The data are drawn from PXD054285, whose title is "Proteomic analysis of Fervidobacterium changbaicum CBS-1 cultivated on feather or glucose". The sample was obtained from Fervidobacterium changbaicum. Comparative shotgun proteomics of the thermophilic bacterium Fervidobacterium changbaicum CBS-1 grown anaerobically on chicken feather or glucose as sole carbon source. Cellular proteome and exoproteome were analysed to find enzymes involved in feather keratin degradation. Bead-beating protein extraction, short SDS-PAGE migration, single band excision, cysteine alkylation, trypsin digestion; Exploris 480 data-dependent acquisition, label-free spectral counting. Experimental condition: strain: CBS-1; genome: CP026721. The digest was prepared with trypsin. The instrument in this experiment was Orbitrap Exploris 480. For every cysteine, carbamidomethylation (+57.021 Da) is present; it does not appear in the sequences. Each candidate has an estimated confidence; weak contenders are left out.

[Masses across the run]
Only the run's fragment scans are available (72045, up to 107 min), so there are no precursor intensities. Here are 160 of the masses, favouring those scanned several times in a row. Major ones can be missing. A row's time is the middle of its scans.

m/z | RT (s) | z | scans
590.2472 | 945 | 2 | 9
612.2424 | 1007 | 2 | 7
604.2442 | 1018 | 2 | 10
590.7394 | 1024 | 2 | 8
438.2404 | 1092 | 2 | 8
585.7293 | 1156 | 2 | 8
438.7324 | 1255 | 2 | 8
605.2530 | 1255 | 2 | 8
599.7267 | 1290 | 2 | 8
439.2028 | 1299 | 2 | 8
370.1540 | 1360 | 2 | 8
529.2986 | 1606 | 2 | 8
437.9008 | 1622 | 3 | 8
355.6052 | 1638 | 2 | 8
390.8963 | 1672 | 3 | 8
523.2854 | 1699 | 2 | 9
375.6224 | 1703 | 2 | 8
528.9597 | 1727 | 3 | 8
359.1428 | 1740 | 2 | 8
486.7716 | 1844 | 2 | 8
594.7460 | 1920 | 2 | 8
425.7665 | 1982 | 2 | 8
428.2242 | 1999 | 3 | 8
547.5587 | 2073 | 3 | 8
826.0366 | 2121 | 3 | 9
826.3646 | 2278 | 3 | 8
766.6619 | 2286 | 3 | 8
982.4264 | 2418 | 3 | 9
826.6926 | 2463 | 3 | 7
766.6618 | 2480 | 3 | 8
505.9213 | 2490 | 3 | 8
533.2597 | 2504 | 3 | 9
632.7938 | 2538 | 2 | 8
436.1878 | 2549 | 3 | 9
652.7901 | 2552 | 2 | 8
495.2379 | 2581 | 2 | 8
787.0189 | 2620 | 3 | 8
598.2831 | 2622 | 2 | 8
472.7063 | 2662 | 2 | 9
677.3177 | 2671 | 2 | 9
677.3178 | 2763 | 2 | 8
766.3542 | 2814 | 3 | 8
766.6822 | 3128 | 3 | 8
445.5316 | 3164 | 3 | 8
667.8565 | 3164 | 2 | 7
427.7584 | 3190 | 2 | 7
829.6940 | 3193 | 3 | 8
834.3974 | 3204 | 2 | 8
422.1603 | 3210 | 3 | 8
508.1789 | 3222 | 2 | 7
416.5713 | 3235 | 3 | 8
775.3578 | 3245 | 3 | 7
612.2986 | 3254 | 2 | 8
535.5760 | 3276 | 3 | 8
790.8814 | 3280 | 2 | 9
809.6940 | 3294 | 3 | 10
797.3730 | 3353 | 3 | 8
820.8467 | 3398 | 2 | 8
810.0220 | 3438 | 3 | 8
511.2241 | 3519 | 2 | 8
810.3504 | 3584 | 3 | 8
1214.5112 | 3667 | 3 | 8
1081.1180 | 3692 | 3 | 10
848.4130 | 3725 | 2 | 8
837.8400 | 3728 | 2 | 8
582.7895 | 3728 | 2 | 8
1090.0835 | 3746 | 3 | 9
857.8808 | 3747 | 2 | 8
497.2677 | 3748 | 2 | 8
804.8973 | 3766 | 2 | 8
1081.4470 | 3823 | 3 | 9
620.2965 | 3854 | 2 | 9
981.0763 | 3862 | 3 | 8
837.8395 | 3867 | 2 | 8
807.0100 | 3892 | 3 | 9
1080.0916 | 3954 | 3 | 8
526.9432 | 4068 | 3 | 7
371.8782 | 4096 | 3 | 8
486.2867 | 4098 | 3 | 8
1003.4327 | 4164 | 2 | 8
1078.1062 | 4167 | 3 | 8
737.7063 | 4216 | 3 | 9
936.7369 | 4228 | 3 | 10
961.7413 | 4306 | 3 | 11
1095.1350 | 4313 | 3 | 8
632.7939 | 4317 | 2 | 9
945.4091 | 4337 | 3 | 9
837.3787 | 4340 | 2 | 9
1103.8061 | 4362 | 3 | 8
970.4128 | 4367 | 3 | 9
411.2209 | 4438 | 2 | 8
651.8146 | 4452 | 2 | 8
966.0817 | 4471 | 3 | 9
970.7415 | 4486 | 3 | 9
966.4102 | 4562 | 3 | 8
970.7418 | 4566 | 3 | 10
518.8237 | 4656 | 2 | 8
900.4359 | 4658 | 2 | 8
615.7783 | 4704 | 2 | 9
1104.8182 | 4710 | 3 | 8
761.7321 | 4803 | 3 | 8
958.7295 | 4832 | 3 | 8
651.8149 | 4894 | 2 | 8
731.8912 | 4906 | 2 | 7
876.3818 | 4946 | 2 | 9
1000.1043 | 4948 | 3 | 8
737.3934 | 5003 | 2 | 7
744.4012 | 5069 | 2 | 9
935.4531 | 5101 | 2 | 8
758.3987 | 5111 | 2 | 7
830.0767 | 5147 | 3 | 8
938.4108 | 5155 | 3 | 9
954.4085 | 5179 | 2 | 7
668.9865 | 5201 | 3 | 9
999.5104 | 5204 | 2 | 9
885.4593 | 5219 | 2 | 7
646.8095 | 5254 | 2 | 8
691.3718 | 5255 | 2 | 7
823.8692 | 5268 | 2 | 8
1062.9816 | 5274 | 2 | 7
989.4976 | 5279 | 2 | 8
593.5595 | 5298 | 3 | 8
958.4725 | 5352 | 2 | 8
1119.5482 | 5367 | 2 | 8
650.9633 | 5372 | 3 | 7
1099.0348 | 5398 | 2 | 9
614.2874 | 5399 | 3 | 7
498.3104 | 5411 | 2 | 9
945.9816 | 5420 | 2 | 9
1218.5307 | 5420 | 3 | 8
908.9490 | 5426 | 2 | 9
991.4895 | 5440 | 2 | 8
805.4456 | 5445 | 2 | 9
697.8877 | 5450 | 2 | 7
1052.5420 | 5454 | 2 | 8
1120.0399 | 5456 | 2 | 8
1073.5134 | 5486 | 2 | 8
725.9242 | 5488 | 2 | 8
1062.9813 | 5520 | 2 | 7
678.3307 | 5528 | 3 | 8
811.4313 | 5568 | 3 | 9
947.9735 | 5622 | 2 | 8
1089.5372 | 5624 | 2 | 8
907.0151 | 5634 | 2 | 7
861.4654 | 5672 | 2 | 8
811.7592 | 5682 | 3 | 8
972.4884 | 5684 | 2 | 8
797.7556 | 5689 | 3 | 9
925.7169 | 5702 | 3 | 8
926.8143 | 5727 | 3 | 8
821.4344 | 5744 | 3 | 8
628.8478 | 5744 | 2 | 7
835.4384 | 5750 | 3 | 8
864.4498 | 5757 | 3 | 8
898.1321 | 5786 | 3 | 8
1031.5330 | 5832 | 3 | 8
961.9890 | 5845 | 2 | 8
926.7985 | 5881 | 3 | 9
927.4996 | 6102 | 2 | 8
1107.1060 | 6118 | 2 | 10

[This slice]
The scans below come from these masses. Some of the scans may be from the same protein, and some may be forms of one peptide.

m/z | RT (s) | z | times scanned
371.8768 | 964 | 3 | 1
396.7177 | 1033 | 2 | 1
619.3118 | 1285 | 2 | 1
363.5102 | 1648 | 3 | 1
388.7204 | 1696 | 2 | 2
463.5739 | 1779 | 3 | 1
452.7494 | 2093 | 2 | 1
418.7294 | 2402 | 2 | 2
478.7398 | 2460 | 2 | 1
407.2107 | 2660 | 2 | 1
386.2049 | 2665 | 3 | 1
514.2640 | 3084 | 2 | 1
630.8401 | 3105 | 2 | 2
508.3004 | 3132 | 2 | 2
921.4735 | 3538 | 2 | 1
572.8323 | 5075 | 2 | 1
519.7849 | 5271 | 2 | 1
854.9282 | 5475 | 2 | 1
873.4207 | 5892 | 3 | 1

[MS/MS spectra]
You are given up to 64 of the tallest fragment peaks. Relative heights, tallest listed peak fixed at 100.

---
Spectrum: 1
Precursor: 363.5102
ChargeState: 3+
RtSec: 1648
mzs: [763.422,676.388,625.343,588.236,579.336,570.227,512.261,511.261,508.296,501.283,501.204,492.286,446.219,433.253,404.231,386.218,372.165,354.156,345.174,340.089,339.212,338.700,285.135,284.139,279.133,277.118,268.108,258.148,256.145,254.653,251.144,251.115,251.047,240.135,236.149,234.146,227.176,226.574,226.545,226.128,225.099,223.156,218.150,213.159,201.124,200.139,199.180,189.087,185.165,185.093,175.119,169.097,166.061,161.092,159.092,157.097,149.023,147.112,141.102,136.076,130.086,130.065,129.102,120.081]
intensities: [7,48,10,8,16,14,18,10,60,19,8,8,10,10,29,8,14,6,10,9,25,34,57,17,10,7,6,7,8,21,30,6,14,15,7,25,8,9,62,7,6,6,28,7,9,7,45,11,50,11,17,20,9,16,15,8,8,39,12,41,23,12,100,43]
Interpreted peaks:
* 147.112 = y1
* 218.150 = y2
* 404.231 = y3
* 501.283 = y4
* 251.144 = y4++
* 285.135 = b2
* 372.165 = b3
* 501.204 = b4
* 588.236 = b5
* 129.102 = y1-H2O
* 130.086 = y1-NH3
* 200.139 = y2-H2O
* 201.124 = y2-NH3
* 386.218 = y3-H2O
* 354.156 = b3-H2O
* 570.227 = b5-H2O
* 120.081 = Imm-F
* 159.092 = Imm-W
Leading candidate: FHSESPWAK
Assignment confidence: very strong
Protein: Alpha/beta hydrolase (CBS1_10135, A0ABX5QUS2)
Probable co-eluting peptide: LLTSPAPHVR (3+), giving y1 175.119, b2 227.176, y4 508.296, y5 579.336, y6 676.388, y7 763.422

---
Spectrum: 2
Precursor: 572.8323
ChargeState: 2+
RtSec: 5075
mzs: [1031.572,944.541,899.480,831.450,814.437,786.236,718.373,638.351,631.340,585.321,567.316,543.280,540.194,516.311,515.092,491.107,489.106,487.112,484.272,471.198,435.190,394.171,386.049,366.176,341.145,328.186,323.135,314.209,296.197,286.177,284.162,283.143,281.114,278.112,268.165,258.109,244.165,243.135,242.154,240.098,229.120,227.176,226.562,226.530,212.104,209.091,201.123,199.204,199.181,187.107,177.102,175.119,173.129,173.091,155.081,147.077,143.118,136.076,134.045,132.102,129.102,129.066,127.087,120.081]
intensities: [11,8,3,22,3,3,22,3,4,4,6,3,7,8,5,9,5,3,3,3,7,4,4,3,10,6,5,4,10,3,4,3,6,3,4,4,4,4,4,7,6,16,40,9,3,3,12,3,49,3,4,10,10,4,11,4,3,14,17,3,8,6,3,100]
Interpreted peaks:
* 175.119 = y1
* 516.311 = y4
* 631.340 = y5
* 718.373 = y6
* 831.450 = y7
* 944.541 = y8
* 1031.572 = y9
* 201.123 = b2
* 314.209 = b3
* 814.437 = y7-NH3
* 296.197 = b3-H2O
* 173.129 = a2
Leading candidate: ISIISDIIDR
Assignment confidence: very strong
Protein: ABC transporter ATP-binding protein (CBS1_09565, A0ABX5QV90)

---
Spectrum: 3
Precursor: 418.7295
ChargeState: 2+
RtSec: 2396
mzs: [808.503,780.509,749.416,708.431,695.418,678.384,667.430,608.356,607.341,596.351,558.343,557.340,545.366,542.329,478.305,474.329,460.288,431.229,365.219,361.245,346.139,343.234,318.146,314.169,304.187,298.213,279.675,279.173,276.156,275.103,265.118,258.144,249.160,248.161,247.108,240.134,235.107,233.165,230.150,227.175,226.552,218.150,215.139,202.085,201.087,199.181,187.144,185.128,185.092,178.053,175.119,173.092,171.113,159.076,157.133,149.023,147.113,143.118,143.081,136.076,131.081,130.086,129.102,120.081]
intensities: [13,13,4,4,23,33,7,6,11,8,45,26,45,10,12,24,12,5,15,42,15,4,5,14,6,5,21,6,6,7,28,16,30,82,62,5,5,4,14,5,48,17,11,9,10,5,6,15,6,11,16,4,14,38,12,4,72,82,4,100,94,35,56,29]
Interpreted peaks:
* 147.113 = y1
* 218.150 = y2
* 365.219 = y3
* 478.305 = y4
* 607.341 = y5
* 678.384 = y6
* 749.416 = y7
* 159.076 = b2
* 129.102 = y1-H2O
* 130.086 = y1-NH3
* 131.081 = a2
* 314.169 = int. AEL
* 120.081 = Imm-F
Leading candidate: SAAELFAK
Assignment confidence: very strong
Protein: Beta-ketoacyl-ACP reductase (CBS1_09235, A0ABX5QUN8)

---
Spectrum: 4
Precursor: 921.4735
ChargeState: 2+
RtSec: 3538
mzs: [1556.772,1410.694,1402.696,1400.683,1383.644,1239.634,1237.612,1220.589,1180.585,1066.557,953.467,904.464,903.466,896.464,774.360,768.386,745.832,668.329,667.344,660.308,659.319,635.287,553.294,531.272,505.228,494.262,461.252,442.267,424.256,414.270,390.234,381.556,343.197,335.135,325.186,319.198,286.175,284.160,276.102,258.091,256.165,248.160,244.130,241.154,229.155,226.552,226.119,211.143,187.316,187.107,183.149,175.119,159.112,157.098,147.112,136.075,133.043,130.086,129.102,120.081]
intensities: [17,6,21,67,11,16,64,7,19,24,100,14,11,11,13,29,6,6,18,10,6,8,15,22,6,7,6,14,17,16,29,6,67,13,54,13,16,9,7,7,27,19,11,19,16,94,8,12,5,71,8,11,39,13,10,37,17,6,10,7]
Interpreted peaks:
* 147.112 = y1
* 248.160 = y2
* 319.198 = y3
* 390.234 = y4
* 553.294 = y5
* 667.344 = y6
* 768.386 = y7
* 953.467 = y9
* 1066.557 = y10
* 1180.585 = y11
* 1237.612 = y12
* 1400.683 = y13
* 1556.772 = y15
* 187.107 = b2
* 286.175 = b3
* 343.197 = b4
* 442.267 = b5
* 129.102 = y1-H2O
* 130.086 = y1-NH3
* 1220.589 = y12-NH3
* 1383.644 = y13-NH3
* 325.186 = b4-H2O
* 424.256 = b5-H2O
* 159.112 = a2
* 414.270 = a5
* 157.098 = int. VG
* 226.119 = int. AAT-H2O
* 244.130 = int. AAT
* 256.165 = int. VVG
* 335.135 = int. YGN
* 136.075 = Imm-Y
Leading candidate: SVVGVYGNIGQTNYAATK
Assignment confidence: very strong
Protein: Beta-ketoacyl-ACP reductase (CBS1_09235, A0ABX5QUN8)

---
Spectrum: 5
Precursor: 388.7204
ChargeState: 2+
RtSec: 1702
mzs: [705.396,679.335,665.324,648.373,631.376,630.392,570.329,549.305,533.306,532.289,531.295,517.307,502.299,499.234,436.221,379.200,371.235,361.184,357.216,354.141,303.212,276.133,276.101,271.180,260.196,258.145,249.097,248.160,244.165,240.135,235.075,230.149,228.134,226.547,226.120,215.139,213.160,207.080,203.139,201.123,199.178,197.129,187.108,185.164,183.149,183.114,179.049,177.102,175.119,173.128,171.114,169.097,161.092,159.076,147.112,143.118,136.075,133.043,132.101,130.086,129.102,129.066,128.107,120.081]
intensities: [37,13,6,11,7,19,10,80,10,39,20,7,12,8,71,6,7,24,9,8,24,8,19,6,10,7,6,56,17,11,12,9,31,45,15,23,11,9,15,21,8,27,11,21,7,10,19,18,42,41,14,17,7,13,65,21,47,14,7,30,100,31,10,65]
Interpreted peaks:
* 147.112 = y1
* 248.160 = y2
* 379.200 = y3
* 436.221 = y4
* 549.305 = y5
* 648.373 = y6
* 705.396 = y7
* 129.066 = b2
* 228.134 = b3
* 129.102 = y1-H2O
* 130.086 = y1-NH3
* 230.149 = y2-H2O
* 531.295 = y5-H2O
Leading candidate: AGVIGMTK
Assignment confidence: very strong
Protein: Beta-ketoacyl-ACP reductase (CBS1_09235, A0ABX5QUN8)

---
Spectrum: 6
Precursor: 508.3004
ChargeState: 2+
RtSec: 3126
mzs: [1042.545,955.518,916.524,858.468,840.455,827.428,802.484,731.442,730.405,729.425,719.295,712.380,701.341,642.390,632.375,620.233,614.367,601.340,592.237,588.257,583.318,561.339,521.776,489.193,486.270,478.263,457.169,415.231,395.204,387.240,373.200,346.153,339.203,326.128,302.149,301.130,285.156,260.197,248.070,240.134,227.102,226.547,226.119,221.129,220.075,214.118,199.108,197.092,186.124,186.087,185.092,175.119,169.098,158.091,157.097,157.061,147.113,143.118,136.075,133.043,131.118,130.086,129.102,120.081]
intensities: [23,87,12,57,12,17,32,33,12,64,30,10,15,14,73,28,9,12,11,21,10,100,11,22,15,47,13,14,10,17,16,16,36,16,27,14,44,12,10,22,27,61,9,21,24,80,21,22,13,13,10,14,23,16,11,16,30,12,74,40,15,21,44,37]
Interpreted peaks:
* 147.113 = y1
* 260.197 = y2
* 561.339 = y5
* 632.375 = y6
* 731.442 = y7
* 802.484 = y8
* 916.524 = y9
* 214.118 = b2
* 285.156 = b3
* 129.102 = y1-H2O
* 130.086 = y1-NH3
* 197.092 = b2-NH3
* 186.124 = a2
* 226.119 = int. APG
* 302.149 = int. PGF
* 339.203 = int. AVAP
* 415.231 = int. PGFI
* 120.081 = Imm-F
Leading candidate: VNAVAPGFIK
Assignment confidence: very strong
Protein: Beta-ketoacyl-ACP reductase (CBS1_09235, A0ABX5QUN8)

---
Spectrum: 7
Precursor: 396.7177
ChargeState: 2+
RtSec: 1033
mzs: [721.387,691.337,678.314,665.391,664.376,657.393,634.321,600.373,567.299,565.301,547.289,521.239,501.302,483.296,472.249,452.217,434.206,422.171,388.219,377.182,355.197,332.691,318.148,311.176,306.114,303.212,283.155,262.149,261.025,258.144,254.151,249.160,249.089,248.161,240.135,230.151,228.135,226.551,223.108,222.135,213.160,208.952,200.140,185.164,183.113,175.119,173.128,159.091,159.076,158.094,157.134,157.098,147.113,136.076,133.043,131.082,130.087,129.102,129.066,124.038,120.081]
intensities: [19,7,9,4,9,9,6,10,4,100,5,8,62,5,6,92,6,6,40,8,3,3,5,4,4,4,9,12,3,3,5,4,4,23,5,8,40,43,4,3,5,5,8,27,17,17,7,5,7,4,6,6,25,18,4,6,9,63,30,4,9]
Relative to scan 5, the neutral mass is about 15.99 Da heavier. Shared peaks include scan 5's b2, b3, y1 and y2. Shifted by that mass: that scan's y4 to 452.217, y5 to 565.301, y6 to 664.376, y7 to 721.387.
Interpreted peaks:
* 147.113 = y1
* 248.161 = y2
* 452.217 = y4
* 565.301 = y5
* 283.155 = y5++
* 664.376 = y6
* 332.691 = y6++
* 721.387 = y7
* 129.066 = b2
* 228.135 = b3
* 129.102 = y1-H2O
* 130.087 = y1-NH3
* 230.151 = y2-H2O
* 377.182 = y3-H2O
* 388.219 = y4-CH4SO
* 434.206 = y4-H2O
* 501.302 = y5-CH4SO
* 547.289 = y5-H2O
* 600.373 = y6-CH4SO
* 657.393 = y7-CH4SO
* 200.140 = a3
* 157.098 = int. GV
* 185.164 = int. VI-CO
* 213.160 = int. VI
* 249.089 = int. M(ox)T
* 306.114 = int. GM(ox)T
* 318.148 = int. IGM(ox)
Leading candidate: AGVIGM(ox)TK
Assignment confidence: very strong
Protein: Beta-ketoacyl-ACP reductase (CBS1_09235, A0ABX5QUN8)

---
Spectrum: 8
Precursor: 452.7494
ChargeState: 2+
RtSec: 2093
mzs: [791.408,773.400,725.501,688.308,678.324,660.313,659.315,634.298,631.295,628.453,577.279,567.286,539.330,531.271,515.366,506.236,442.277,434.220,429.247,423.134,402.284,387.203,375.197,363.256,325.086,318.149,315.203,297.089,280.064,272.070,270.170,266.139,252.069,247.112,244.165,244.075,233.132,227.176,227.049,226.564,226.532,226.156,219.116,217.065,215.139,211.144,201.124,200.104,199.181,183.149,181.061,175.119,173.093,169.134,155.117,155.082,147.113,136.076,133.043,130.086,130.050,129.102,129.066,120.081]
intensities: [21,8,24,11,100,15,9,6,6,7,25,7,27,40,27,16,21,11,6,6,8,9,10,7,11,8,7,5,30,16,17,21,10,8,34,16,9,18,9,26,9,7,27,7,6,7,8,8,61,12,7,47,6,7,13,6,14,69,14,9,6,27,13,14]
Interpreted peaks:
* 175.119 = y1
* 375.197 = y3
* 506.236 = y4
* 577.279 = y5
* 678.324 = y6
* 791.408 = y7
* 227.176 = b2
* 660.313 = y6-H2O
* 773.400 = y7-H2O
* 387.203 = y7-H2O++
* 199.181 = a2
Leading candidate: ILTAMAER
Assignment confidence: very strong
Protein: Beta-ketoacyl-ACP reductase (CBS1_09235, A0ABX5QUN8)
Probable co-eluting peptide: M(ox)VAAGANPILVKR (3+), giving b2 247.112, b3 318.149, y3 402.284, y4 515.366, y5 628.453, y6 725.501

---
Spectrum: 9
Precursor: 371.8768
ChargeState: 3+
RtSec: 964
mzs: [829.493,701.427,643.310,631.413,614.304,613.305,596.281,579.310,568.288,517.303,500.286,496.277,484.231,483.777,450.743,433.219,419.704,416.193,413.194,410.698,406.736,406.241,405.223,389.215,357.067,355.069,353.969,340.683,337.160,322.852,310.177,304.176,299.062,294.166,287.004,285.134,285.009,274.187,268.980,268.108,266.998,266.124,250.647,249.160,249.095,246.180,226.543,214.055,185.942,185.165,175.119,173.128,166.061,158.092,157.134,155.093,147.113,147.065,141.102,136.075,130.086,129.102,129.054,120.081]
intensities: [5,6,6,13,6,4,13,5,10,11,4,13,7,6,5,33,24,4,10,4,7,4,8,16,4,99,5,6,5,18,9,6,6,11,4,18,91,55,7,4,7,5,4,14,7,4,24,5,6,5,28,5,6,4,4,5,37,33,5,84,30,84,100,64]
Interpreted peaks:
* 175.119 = y1
* 274.187 = y2
* 389.215 = y3
* 517.303 = y4
* 701.427 = y6
* 829.493 = y7
* 483.777 = y8++
* 322.852 = y8+++
* 285.134 = b2
* 413.194 = b3
* 484.231 = b4
* 158.092 = y1-NH3
* 500.286 = y4-NH3
* 250.647 = y4-NH3++
* 406.241 = y7-H2O++
* 406.736 = y7-NH3++
* 579.310 = b5-H2O
* 337.160 = int. HQA
* 120.081 = Imm-F
Leading candidate: FHQAIKDVR
Assignment confidence: very strong
Protein: Alpha/beta hydrolase (CBS1_10135, A0ABX5QUS2)

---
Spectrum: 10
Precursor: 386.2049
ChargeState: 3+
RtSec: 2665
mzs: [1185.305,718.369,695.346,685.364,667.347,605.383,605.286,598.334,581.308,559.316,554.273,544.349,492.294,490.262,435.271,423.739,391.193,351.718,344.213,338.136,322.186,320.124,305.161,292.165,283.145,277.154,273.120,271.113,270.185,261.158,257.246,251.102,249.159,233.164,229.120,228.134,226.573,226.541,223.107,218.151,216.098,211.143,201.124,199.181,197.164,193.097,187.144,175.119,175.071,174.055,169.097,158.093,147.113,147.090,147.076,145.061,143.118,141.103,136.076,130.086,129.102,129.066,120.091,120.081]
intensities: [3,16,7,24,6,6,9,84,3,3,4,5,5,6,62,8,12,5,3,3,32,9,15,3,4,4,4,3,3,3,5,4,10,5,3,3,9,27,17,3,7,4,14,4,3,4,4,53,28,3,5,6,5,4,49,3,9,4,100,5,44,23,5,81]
Interpreted peaks:
* 175.119 = y1
* 391.193 = y3
* 490.262 = y4
* 605.286 = y5
* 718.369 = y6
* 423.739 = y7++
* 667.347 = b5
* 158.093 = y1-NH3
* 273.120 = y2-NH3
* 283.145 = a2
* 120.081 = Imm-F
* 136.076 = Imm-Y
Leading candidate: FYKLDVTDR
Assignment confidence: very strong
Protein: Beta-ketoacyl-ACP reductase (CBS1_09235, A0ABX5QUN8)

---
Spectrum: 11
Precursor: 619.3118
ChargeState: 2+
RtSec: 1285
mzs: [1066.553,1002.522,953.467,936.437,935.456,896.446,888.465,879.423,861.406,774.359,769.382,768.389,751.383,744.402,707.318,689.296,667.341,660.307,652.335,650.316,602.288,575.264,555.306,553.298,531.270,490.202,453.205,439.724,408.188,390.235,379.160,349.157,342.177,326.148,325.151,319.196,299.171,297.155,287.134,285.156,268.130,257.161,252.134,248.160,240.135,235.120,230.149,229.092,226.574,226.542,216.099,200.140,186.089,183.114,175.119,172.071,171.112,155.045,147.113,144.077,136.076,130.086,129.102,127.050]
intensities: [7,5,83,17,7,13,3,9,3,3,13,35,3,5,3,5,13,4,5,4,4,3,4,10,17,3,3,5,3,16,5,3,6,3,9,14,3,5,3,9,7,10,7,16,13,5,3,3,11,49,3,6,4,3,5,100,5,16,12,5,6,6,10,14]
Against scan 4, this peptide measures about 604.32 Da lighter. Shared peaks include scan 4's y2, y3, y4, y5, y6, y7, y9 and y10.
Interpreted peaks:
* 147.113 = y1
* 248.160 = y2
* 319.196 = y3
* 390.235 = y4
* 553.298 = y5
* 667.341 = y6
* 768.389 = y7
* 896.446 = y8
* 953.467 = y9
* 1066.553 = y10
* 172.071 = b2
* 285.156 = b3
* 342.177 = b4
* 129.102 = y1-H2O
* 130.086 = y1-NH3
* 230.149 = y2-H2O
* 650.316 = y6-NH3
* 879.423 = y8-NH3
* 439.724 = y8-H2O++
* 935.456 = y9-H2O
* 936.437 = y9-NH3
* 155.045 = b2-NH3
* 268.130 = b3-NH3
* 325.151 = b4-NH3
* 453.205 = b5-NH3
* 144.077 = a2
* 257.161 = a3
* 171.112 = int. IG
* 186.089 = int. GQ
* 216.099 = int. TN
* 287.134 = int. GQT
* 299.171 = int. IGQ
* 379.160 = int. TNY
* 136.076 = Imm-Y
Leading candidate: GNIGQTNYAATK
Assignment confidence: very strong
Protein: Beta-ketoacyl-ACP reductase (CBS1_09235, A0ABX5QUN8)

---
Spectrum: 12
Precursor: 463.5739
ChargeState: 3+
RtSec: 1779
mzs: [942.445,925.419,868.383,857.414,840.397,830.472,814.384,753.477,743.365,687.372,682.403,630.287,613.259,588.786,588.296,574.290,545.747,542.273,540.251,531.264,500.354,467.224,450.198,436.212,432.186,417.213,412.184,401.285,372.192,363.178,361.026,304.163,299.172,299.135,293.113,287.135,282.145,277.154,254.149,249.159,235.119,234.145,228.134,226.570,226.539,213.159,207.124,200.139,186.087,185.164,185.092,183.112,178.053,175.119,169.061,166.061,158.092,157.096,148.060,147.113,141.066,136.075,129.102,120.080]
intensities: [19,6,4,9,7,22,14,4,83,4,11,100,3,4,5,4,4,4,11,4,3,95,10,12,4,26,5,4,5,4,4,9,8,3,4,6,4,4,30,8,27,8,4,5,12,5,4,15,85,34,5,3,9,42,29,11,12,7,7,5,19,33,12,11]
Interpreted peaks:
* 175.119 = y1
* 542.273 = y4
* 814.384 = y7
* 942.445 = y8
* 540.251 = y9++
* 588.786 = y10++
* 213.159 = b2
* 158.092 = y1-NH3
* 363.178 = y6-H2O++
* 925.419 = y8-NH3
* 185.164 = a2
* 287.135 = int. QAS
* 120.080 = Imm-F
* 136.075 = Imm-Y
Leading candidate: VIPHQASNGFYR
Assignment confidence: very strong
Protein: Alpha/beta hydrolase (CBS1_10135, A0ABX5QUS2)

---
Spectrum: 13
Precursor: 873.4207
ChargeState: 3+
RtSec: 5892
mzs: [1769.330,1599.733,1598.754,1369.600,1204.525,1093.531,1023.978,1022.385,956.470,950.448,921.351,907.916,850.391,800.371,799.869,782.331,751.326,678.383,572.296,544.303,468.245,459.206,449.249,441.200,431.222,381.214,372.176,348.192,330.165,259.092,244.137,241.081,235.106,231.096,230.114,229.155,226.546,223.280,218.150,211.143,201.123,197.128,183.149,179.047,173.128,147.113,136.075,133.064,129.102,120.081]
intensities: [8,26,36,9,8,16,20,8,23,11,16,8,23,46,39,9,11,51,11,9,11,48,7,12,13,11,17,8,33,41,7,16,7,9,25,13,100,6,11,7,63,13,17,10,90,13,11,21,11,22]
Interpreted peaks:
* 147.113 = y1
* 218.150 = y2
* 381.214 = y3
* 468.245 = y4
* 678.383 = y6
* 956.470 = y8
* 1093.531 = y9
* 799.869 = y13++
* 850.391 = y14++
* 950.448 = y16++
* 1023.978 = y17++
* 201.123 = b2
* 330.165 = b3
* 459.206 = b4
* 572.296 = b5
* 129.102 = y1-H2O
* 441.200 = b4-H2O
* 173.128 = a2
* 183.149 = int. PI-CO
* 211.143 = int. PI
* 231.096 = int. EE-CO
* 235.106 = int. FS
* 241.081 = int. EE-H2O
* 259.092 = int. EE
* 348.192 = int. IFS
* 372.176 = int. IEE
* 120.081 = Imm-F
* 136.075 = Imm-Y
* 800.371 = y13++ M+1
Leading candidate: SIEEIFSLTPTCFHYDPISYAK
Assignment confidence: very strong
Protein: Alpha/beta hydrolase (CBS1_10135, A0ABX5QUS2)

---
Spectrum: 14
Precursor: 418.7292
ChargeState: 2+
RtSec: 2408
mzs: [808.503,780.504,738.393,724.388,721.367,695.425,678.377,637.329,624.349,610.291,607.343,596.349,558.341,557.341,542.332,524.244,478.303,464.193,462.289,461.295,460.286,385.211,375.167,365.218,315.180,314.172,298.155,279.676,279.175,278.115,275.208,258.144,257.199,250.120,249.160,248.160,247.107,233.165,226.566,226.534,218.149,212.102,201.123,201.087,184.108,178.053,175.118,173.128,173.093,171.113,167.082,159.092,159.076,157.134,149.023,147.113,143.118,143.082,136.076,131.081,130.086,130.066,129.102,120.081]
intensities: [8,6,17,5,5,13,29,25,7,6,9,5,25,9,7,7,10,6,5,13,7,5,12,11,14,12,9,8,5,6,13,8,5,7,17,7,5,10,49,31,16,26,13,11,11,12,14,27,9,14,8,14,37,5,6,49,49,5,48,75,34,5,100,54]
Same precursor as scan 3 and at about the same time. The peaks in common include that scan's b2, y1, y2, y3, y4, y5 and y6.
Interpreted peaks:
* 147.113 = y1
* 218.149 = y2
* 365.218 = y3
* 478.303 = y4
* 607.343 = y5
* 678.377 = y6
* 159.076 = b2
* 129.102 = y1-H2O
* 130.086 = y1-NH3
* 201.123 = y2-NH3
* 212.102 = b3-H2O
* 131.081 = a2
* 314.172 = int. AEL
* 385.211 = int. AAEL
* 120.081 = Imm-F
Leading candidate: SAAELFAK
Assignment confidence: very strong
Protein: Beta-ketoacyl-ACP reductase (CBS1_09235, A0ABX5QUN8)

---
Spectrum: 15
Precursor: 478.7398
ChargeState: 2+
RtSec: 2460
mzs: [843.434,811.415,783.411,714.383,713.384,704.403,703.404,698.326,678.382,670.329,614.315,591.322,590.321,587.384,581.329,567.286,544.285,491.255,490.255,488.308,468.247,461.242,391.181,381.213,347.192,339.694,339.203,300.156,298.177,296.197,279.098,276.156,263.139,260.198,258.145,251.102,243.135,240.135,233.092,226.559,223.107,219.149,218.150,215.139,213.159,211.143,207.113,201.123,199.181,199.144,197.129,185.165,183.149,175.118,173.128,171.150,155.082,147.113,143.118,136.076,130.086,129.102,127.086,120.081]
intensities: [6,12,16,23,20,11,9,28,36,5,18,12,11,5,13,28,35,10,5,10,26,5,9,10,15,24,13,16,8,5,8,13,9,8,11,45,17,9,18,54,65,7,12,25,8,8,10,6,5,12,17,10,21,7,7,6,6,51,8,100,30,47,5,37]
Against scan 13, the neutral mass is about 1661.78 Da lighter. Shared peaks include that scan's y1, y2, y3, y4 and y6.
Interpreted peaks:
* 147.113 = y1
* 218.150 = y2
* 381.213 = y3
* 468.247 = y4
* 581.329 = y5
* 678.382 = y6
* 339.694 = y6++
* 279.098 = b2
* 129.102 = y1-H2O
* 130.086 = y1-NH3
* 201.123 = y2-NH3
* 251.102 = a2
* 298.177 = int. PIS
* 461.242 = int. PISY
* 136.076 = Imm-Y
Leading candidate: YDPISYAK
Assignment confidence: strong
Lower-ranked matches: YDPLSYAK [very weak]
Protein: Alpha/beta hydrolase (CBS1_10135, A0ABX5QUS2)

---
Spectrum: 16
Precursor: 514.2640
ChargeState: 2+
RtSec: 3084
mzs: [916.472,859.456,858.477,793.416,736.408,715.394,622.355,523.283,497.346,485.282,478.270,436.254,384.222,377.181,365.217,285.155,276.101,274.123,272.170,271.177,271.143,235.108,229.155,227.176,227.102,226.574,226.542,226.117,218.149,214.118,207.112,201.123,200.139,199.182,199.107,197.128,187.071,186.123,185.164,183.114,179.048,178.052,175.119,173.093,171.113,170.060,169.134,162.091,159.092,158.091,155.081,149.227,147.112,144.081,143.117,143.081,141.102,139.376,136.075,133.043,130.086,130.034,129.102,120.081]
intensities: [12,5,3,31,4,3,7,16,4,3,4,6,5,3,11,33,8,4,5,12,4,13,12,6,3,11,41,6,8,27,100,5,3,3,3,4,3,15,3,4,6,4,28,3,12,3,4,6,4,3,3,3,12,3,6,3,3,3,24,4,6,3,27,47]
Interpreted peaks:
* 147.112 = y1
* 218.149 = y2
* 365.217 = y3
* 436.254 = y4
* 523.283 = y5
* 622.355 = y6
* 736.408 = y7
* 793.416 = y8
* 235.108 = b2
* 129.102 = y1-H2O
* 130.086 = y1-NH3
* 200.139 = y2-H2O
* 201.123 = y2-NH3
* 274.123 = b3-H2O
* 207.112 = a2
* 186.123 = int. NV-CO
* 214.118 = int. NV
* 377.181 = int. SAFA
* 120.081 = Imm-F
Leading candidate: SFGNVSAFAK
Assignment confidence: very strong
Protein: Uncharacterized protein (CBS1_04800, A0ABX5QRM5)

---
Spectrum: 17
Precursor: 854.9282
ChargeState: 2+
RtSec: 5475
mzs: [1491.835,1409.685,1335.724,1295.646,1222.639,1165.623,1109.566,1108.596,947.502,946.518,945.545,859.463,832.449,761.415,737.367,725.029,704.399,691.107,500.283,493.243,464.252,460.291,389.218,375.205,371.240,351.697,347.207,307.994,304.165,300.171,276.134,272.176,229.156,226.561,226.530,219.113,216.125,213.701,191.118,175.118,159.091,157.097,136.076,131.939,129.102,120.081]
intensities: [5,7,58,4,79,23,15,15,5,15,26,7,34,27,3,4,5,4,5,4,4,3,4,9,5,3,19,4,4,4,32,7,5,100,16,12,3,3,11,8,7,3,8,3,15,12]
Interpreted peaks:
* 175.118 = y1
* 371.240 = y3
* 500.283 = y4
* 859.463 = y7
* 1109.566 = y9
* 1295.646 = y10
* 1409.685 = y11
* 300.171 = b2
* 272.176 = a2
* 136.076 = Imm-Y
* 159.091 = Imm-W
Leading candidate: WINWYSPYVEPVR
Assignment confidence: strong
Protein: Alpha/beta hydrolase (CBS1_10135, A0ABX5QUS2)
Probable co-eluting peptide: AFGVLGGYIAGSETLVR (2+), giving b2 219.113, b3 276.134, b4 375.205, y6 704.399, y7 761.415, y8 832.449, y10 1108.596, y11 1165.623, y12 1222.639, y13 1335.724

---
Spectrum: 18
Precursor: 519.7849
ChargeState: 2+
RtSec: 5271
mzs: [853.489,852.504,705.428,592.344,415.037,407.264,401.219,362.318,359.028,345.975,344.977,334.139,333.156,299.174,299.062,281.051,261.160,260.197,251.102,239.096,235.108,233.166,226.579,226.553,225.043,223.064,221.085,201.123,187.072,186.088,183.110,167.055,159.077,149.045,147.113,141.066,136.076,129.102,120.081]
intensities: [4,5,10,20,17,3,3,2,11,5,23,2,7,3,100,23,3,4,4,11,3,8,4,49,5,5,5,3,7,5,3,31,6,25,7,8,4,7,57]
Interpreted peaks:
* 147.113 = y1
* 260.197 = y2
* 407.264 = y3
* 261.160 = y4++
* 592.344 = y5
* 705.428 = y6
* 852.504 = y7
* 187.072 = b2
* 334.139 = b3
* 129.102 = y1-H2O
* 159.077 = a2
* 299.174 = int. IAN
* 333.156 = int. ANF
* 120.081 = Imm-F
Leading candidate: ADFIANFLK
Assignment confidence: very strong
Protein: Phosphodiester glycosidase domain-containing protein (CBS1_08400, A0ABX5QU84)

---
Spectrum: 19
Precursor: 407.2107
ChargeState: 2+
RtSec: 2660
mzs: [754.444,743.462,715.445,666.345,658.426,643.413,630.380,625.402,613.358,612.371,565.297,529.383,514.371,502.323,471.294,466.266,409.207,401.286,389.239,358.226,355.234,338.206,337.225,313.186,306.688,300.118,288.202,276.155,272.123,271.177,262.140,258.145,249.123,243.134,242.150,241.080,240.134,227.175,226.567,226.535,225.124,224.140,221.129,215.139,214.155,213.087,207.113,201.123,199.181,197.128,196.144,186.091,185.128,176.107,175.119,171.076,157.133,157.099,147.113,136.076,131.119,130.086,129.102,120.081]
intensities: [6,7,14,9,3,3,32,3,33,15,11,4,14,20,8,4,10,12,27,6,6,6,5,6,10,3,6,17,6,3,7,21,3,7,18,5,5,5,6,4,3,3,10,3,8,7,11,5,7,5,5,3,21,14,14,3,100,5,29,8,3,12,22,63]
Interpreted peaks:
* 147.113 = y1
* 262.140 = y2
* 409.207 = y3
* 565.297 = y5
* 666.345 = y6
* 249.123 = b2
* 129.102 = y1-H2O
* 130.086 = y1-NH3
* 221.129 = a2
* 240.134 = int. TGV-H2O
* 258.145 = int. TGV
* 120.081 = Imm-F
Leading candidate: FTGVFDK
Assignment confidence: moderate
Protein: Alpha/beta hydrolase (CBS1_10135, A0ABX5QUS2), if the peptide is right

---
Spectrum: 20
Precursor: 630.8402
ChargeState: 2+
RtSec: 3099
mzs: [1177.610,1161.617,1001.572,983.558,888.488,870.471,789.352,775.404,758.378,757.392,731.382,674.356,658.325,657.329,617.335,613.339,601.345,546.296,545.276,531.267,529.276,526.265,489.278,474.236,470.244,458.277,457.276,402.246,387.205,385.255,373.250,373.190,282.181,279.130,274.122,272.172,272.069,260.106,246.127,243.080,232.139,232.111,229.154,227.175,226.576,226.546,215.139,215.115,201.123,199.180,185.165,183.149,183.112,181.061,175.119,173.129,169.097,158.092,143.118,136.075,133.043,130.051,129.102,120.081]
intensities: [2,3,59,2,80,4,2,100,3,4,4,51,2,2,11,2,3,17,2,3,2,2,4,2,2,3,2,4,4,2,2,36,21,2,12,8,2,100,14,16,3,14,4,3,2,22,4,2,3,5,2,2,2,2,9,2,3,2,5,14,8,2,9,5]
Interpreted peaks:
* 175.119 = y1
* 232.139 = y2
* 402.246 = y4
* 489.278 = y5
* 546.296 = y6
* 617.335 = y7
* 674.356 = y8
* 775.404 = y9
* 888.488 = y10
* 1001.572 = y11
* 260.106 = b2
* 373.190 = b3
* 158.092 = y1-NH3
* 215.115 = y2-NH3
* 529.276 = y6-NH3
* 657.329 = y8-NH3
* 757.392 = y9-H2O
* 758.378 = y9-NH3
* 870.471 = y10-H2O
* 983.558 = y11-H2O
* 232.111 = a2
* 199.180 = int. II-CO
* 215.139 = int. IT
* 227.175 = int. II
* 246.127 = int. CI-CO
* 274.122 = int. CI
* 387.205 = int. CII
* 133.043 = Imm-C(cam)
Leading candidate: VCIITGAGSGIGR
Assignment confidence: very strong
Protein: Beta-ketoacyl-ACP reductase (CBS1_09235, A0ABX5QUN8)

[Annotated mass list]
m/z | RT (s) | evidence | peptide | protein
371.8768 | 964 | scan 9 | FHQAIKDVR | Alpha/beta hydrolase (A0ABX5QUS2)
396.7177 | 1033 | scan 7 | AGVIGM(ox)TK | Beta-ketoacyl-ACP reductase (A0ABX5QUN8)
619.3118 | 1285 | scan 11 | GNIGQTNYAATK | Beta-ketoacyl-ACP reductase (A0ABX5QUN8)
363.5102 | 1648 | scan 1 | FHSESPWAK | Alpha/beta hydrolase (A0ABX5QUS2)
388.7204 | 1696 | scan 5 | AGVIGMTK | Beta-ketoacyl-ACP reductase (A0ABX5QUN8)
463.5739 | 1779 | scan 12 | VIPHQASNGFYR | Alpha/beta hydrolase (A0ABX5QUS2)
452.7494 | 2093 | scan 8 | ILTAMAER | Beta-ketoacyl-ACP reductase (A0ABX5QUN8)
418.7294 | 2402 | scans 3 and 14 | SAAELFAK | Beta-ketoacyl-ACP reductase (A0ABX5QUN8)
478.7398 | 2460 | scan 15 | YDPISYAK | Alpha/beta hydrolase (A0ABX5QUS2)
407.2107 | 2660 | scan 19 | FTGVFDK (uncertain) | Alpha/beta hydrolase (A0ABX5QUS2), if the peptide is right
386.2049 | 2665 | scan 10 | FYKLDVTDR | Beta-ketoacyl-ACP reductase (A0ABX5QUN8)
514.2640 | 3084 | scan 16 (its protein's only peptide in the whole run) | SFGNVSAFAK | Uncharacterized protein (A0ABX5QRM5) (rests on one peptide)
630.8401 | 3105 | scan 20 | VCIITGAGSGIGR | Beta-ketoacyl-ACP reductase (A0ABX5QUN8)
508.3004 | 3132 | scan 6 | VNAVAPGFIK | Beta-ketoacyl-ACP reductase (A0ABX5QUN8)
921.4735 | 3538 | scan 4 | SVVGVYGNIGQTNYAATK | Beta-ketoacyl-ACP reductase (A0ABX5QUN8)
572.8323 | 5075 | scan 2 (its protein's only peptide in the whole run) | ISIISDIIDR | ABC transporter ATP-binding protein (A0ABX5QV90) (rests on one peptide)
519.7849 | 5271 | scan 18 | ADFIANFLK | Phosphodiester glycosidase domain-containing protein (A0ABX5QU84)
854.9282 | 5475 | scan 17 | WINWYSPYVEPVR | Alpha/beta hydrolase (A0ABX5QUS2)
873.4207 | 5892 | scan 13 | SIEEIFSLTPTCFHYDPISYAK | Alpha/beta hydrolase (A0ABX5QUS2)

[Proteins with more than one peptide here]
- Scans 1, 9, 12, 13, 15 and 17: 6 peptides of Alpha/beta hydrolase (CBS1_10135, A0ABX5QUS2). These scans cover residues 46-54, 117-125, 178-190, 224-245 and 261-272 of its 321 residues. Scan 19 may belong here too.
- Scans 3, 4, 5, 6, 7, 8, 10, 11, 14 and 20: 8 peptides of Beta-ketoacyl-ACP reductase (CBS1_09235, A0ABX5QUN8). These scans cover residues 7-27, 49-57, 132-157, 172-181 and 192-199 of its 239 residues.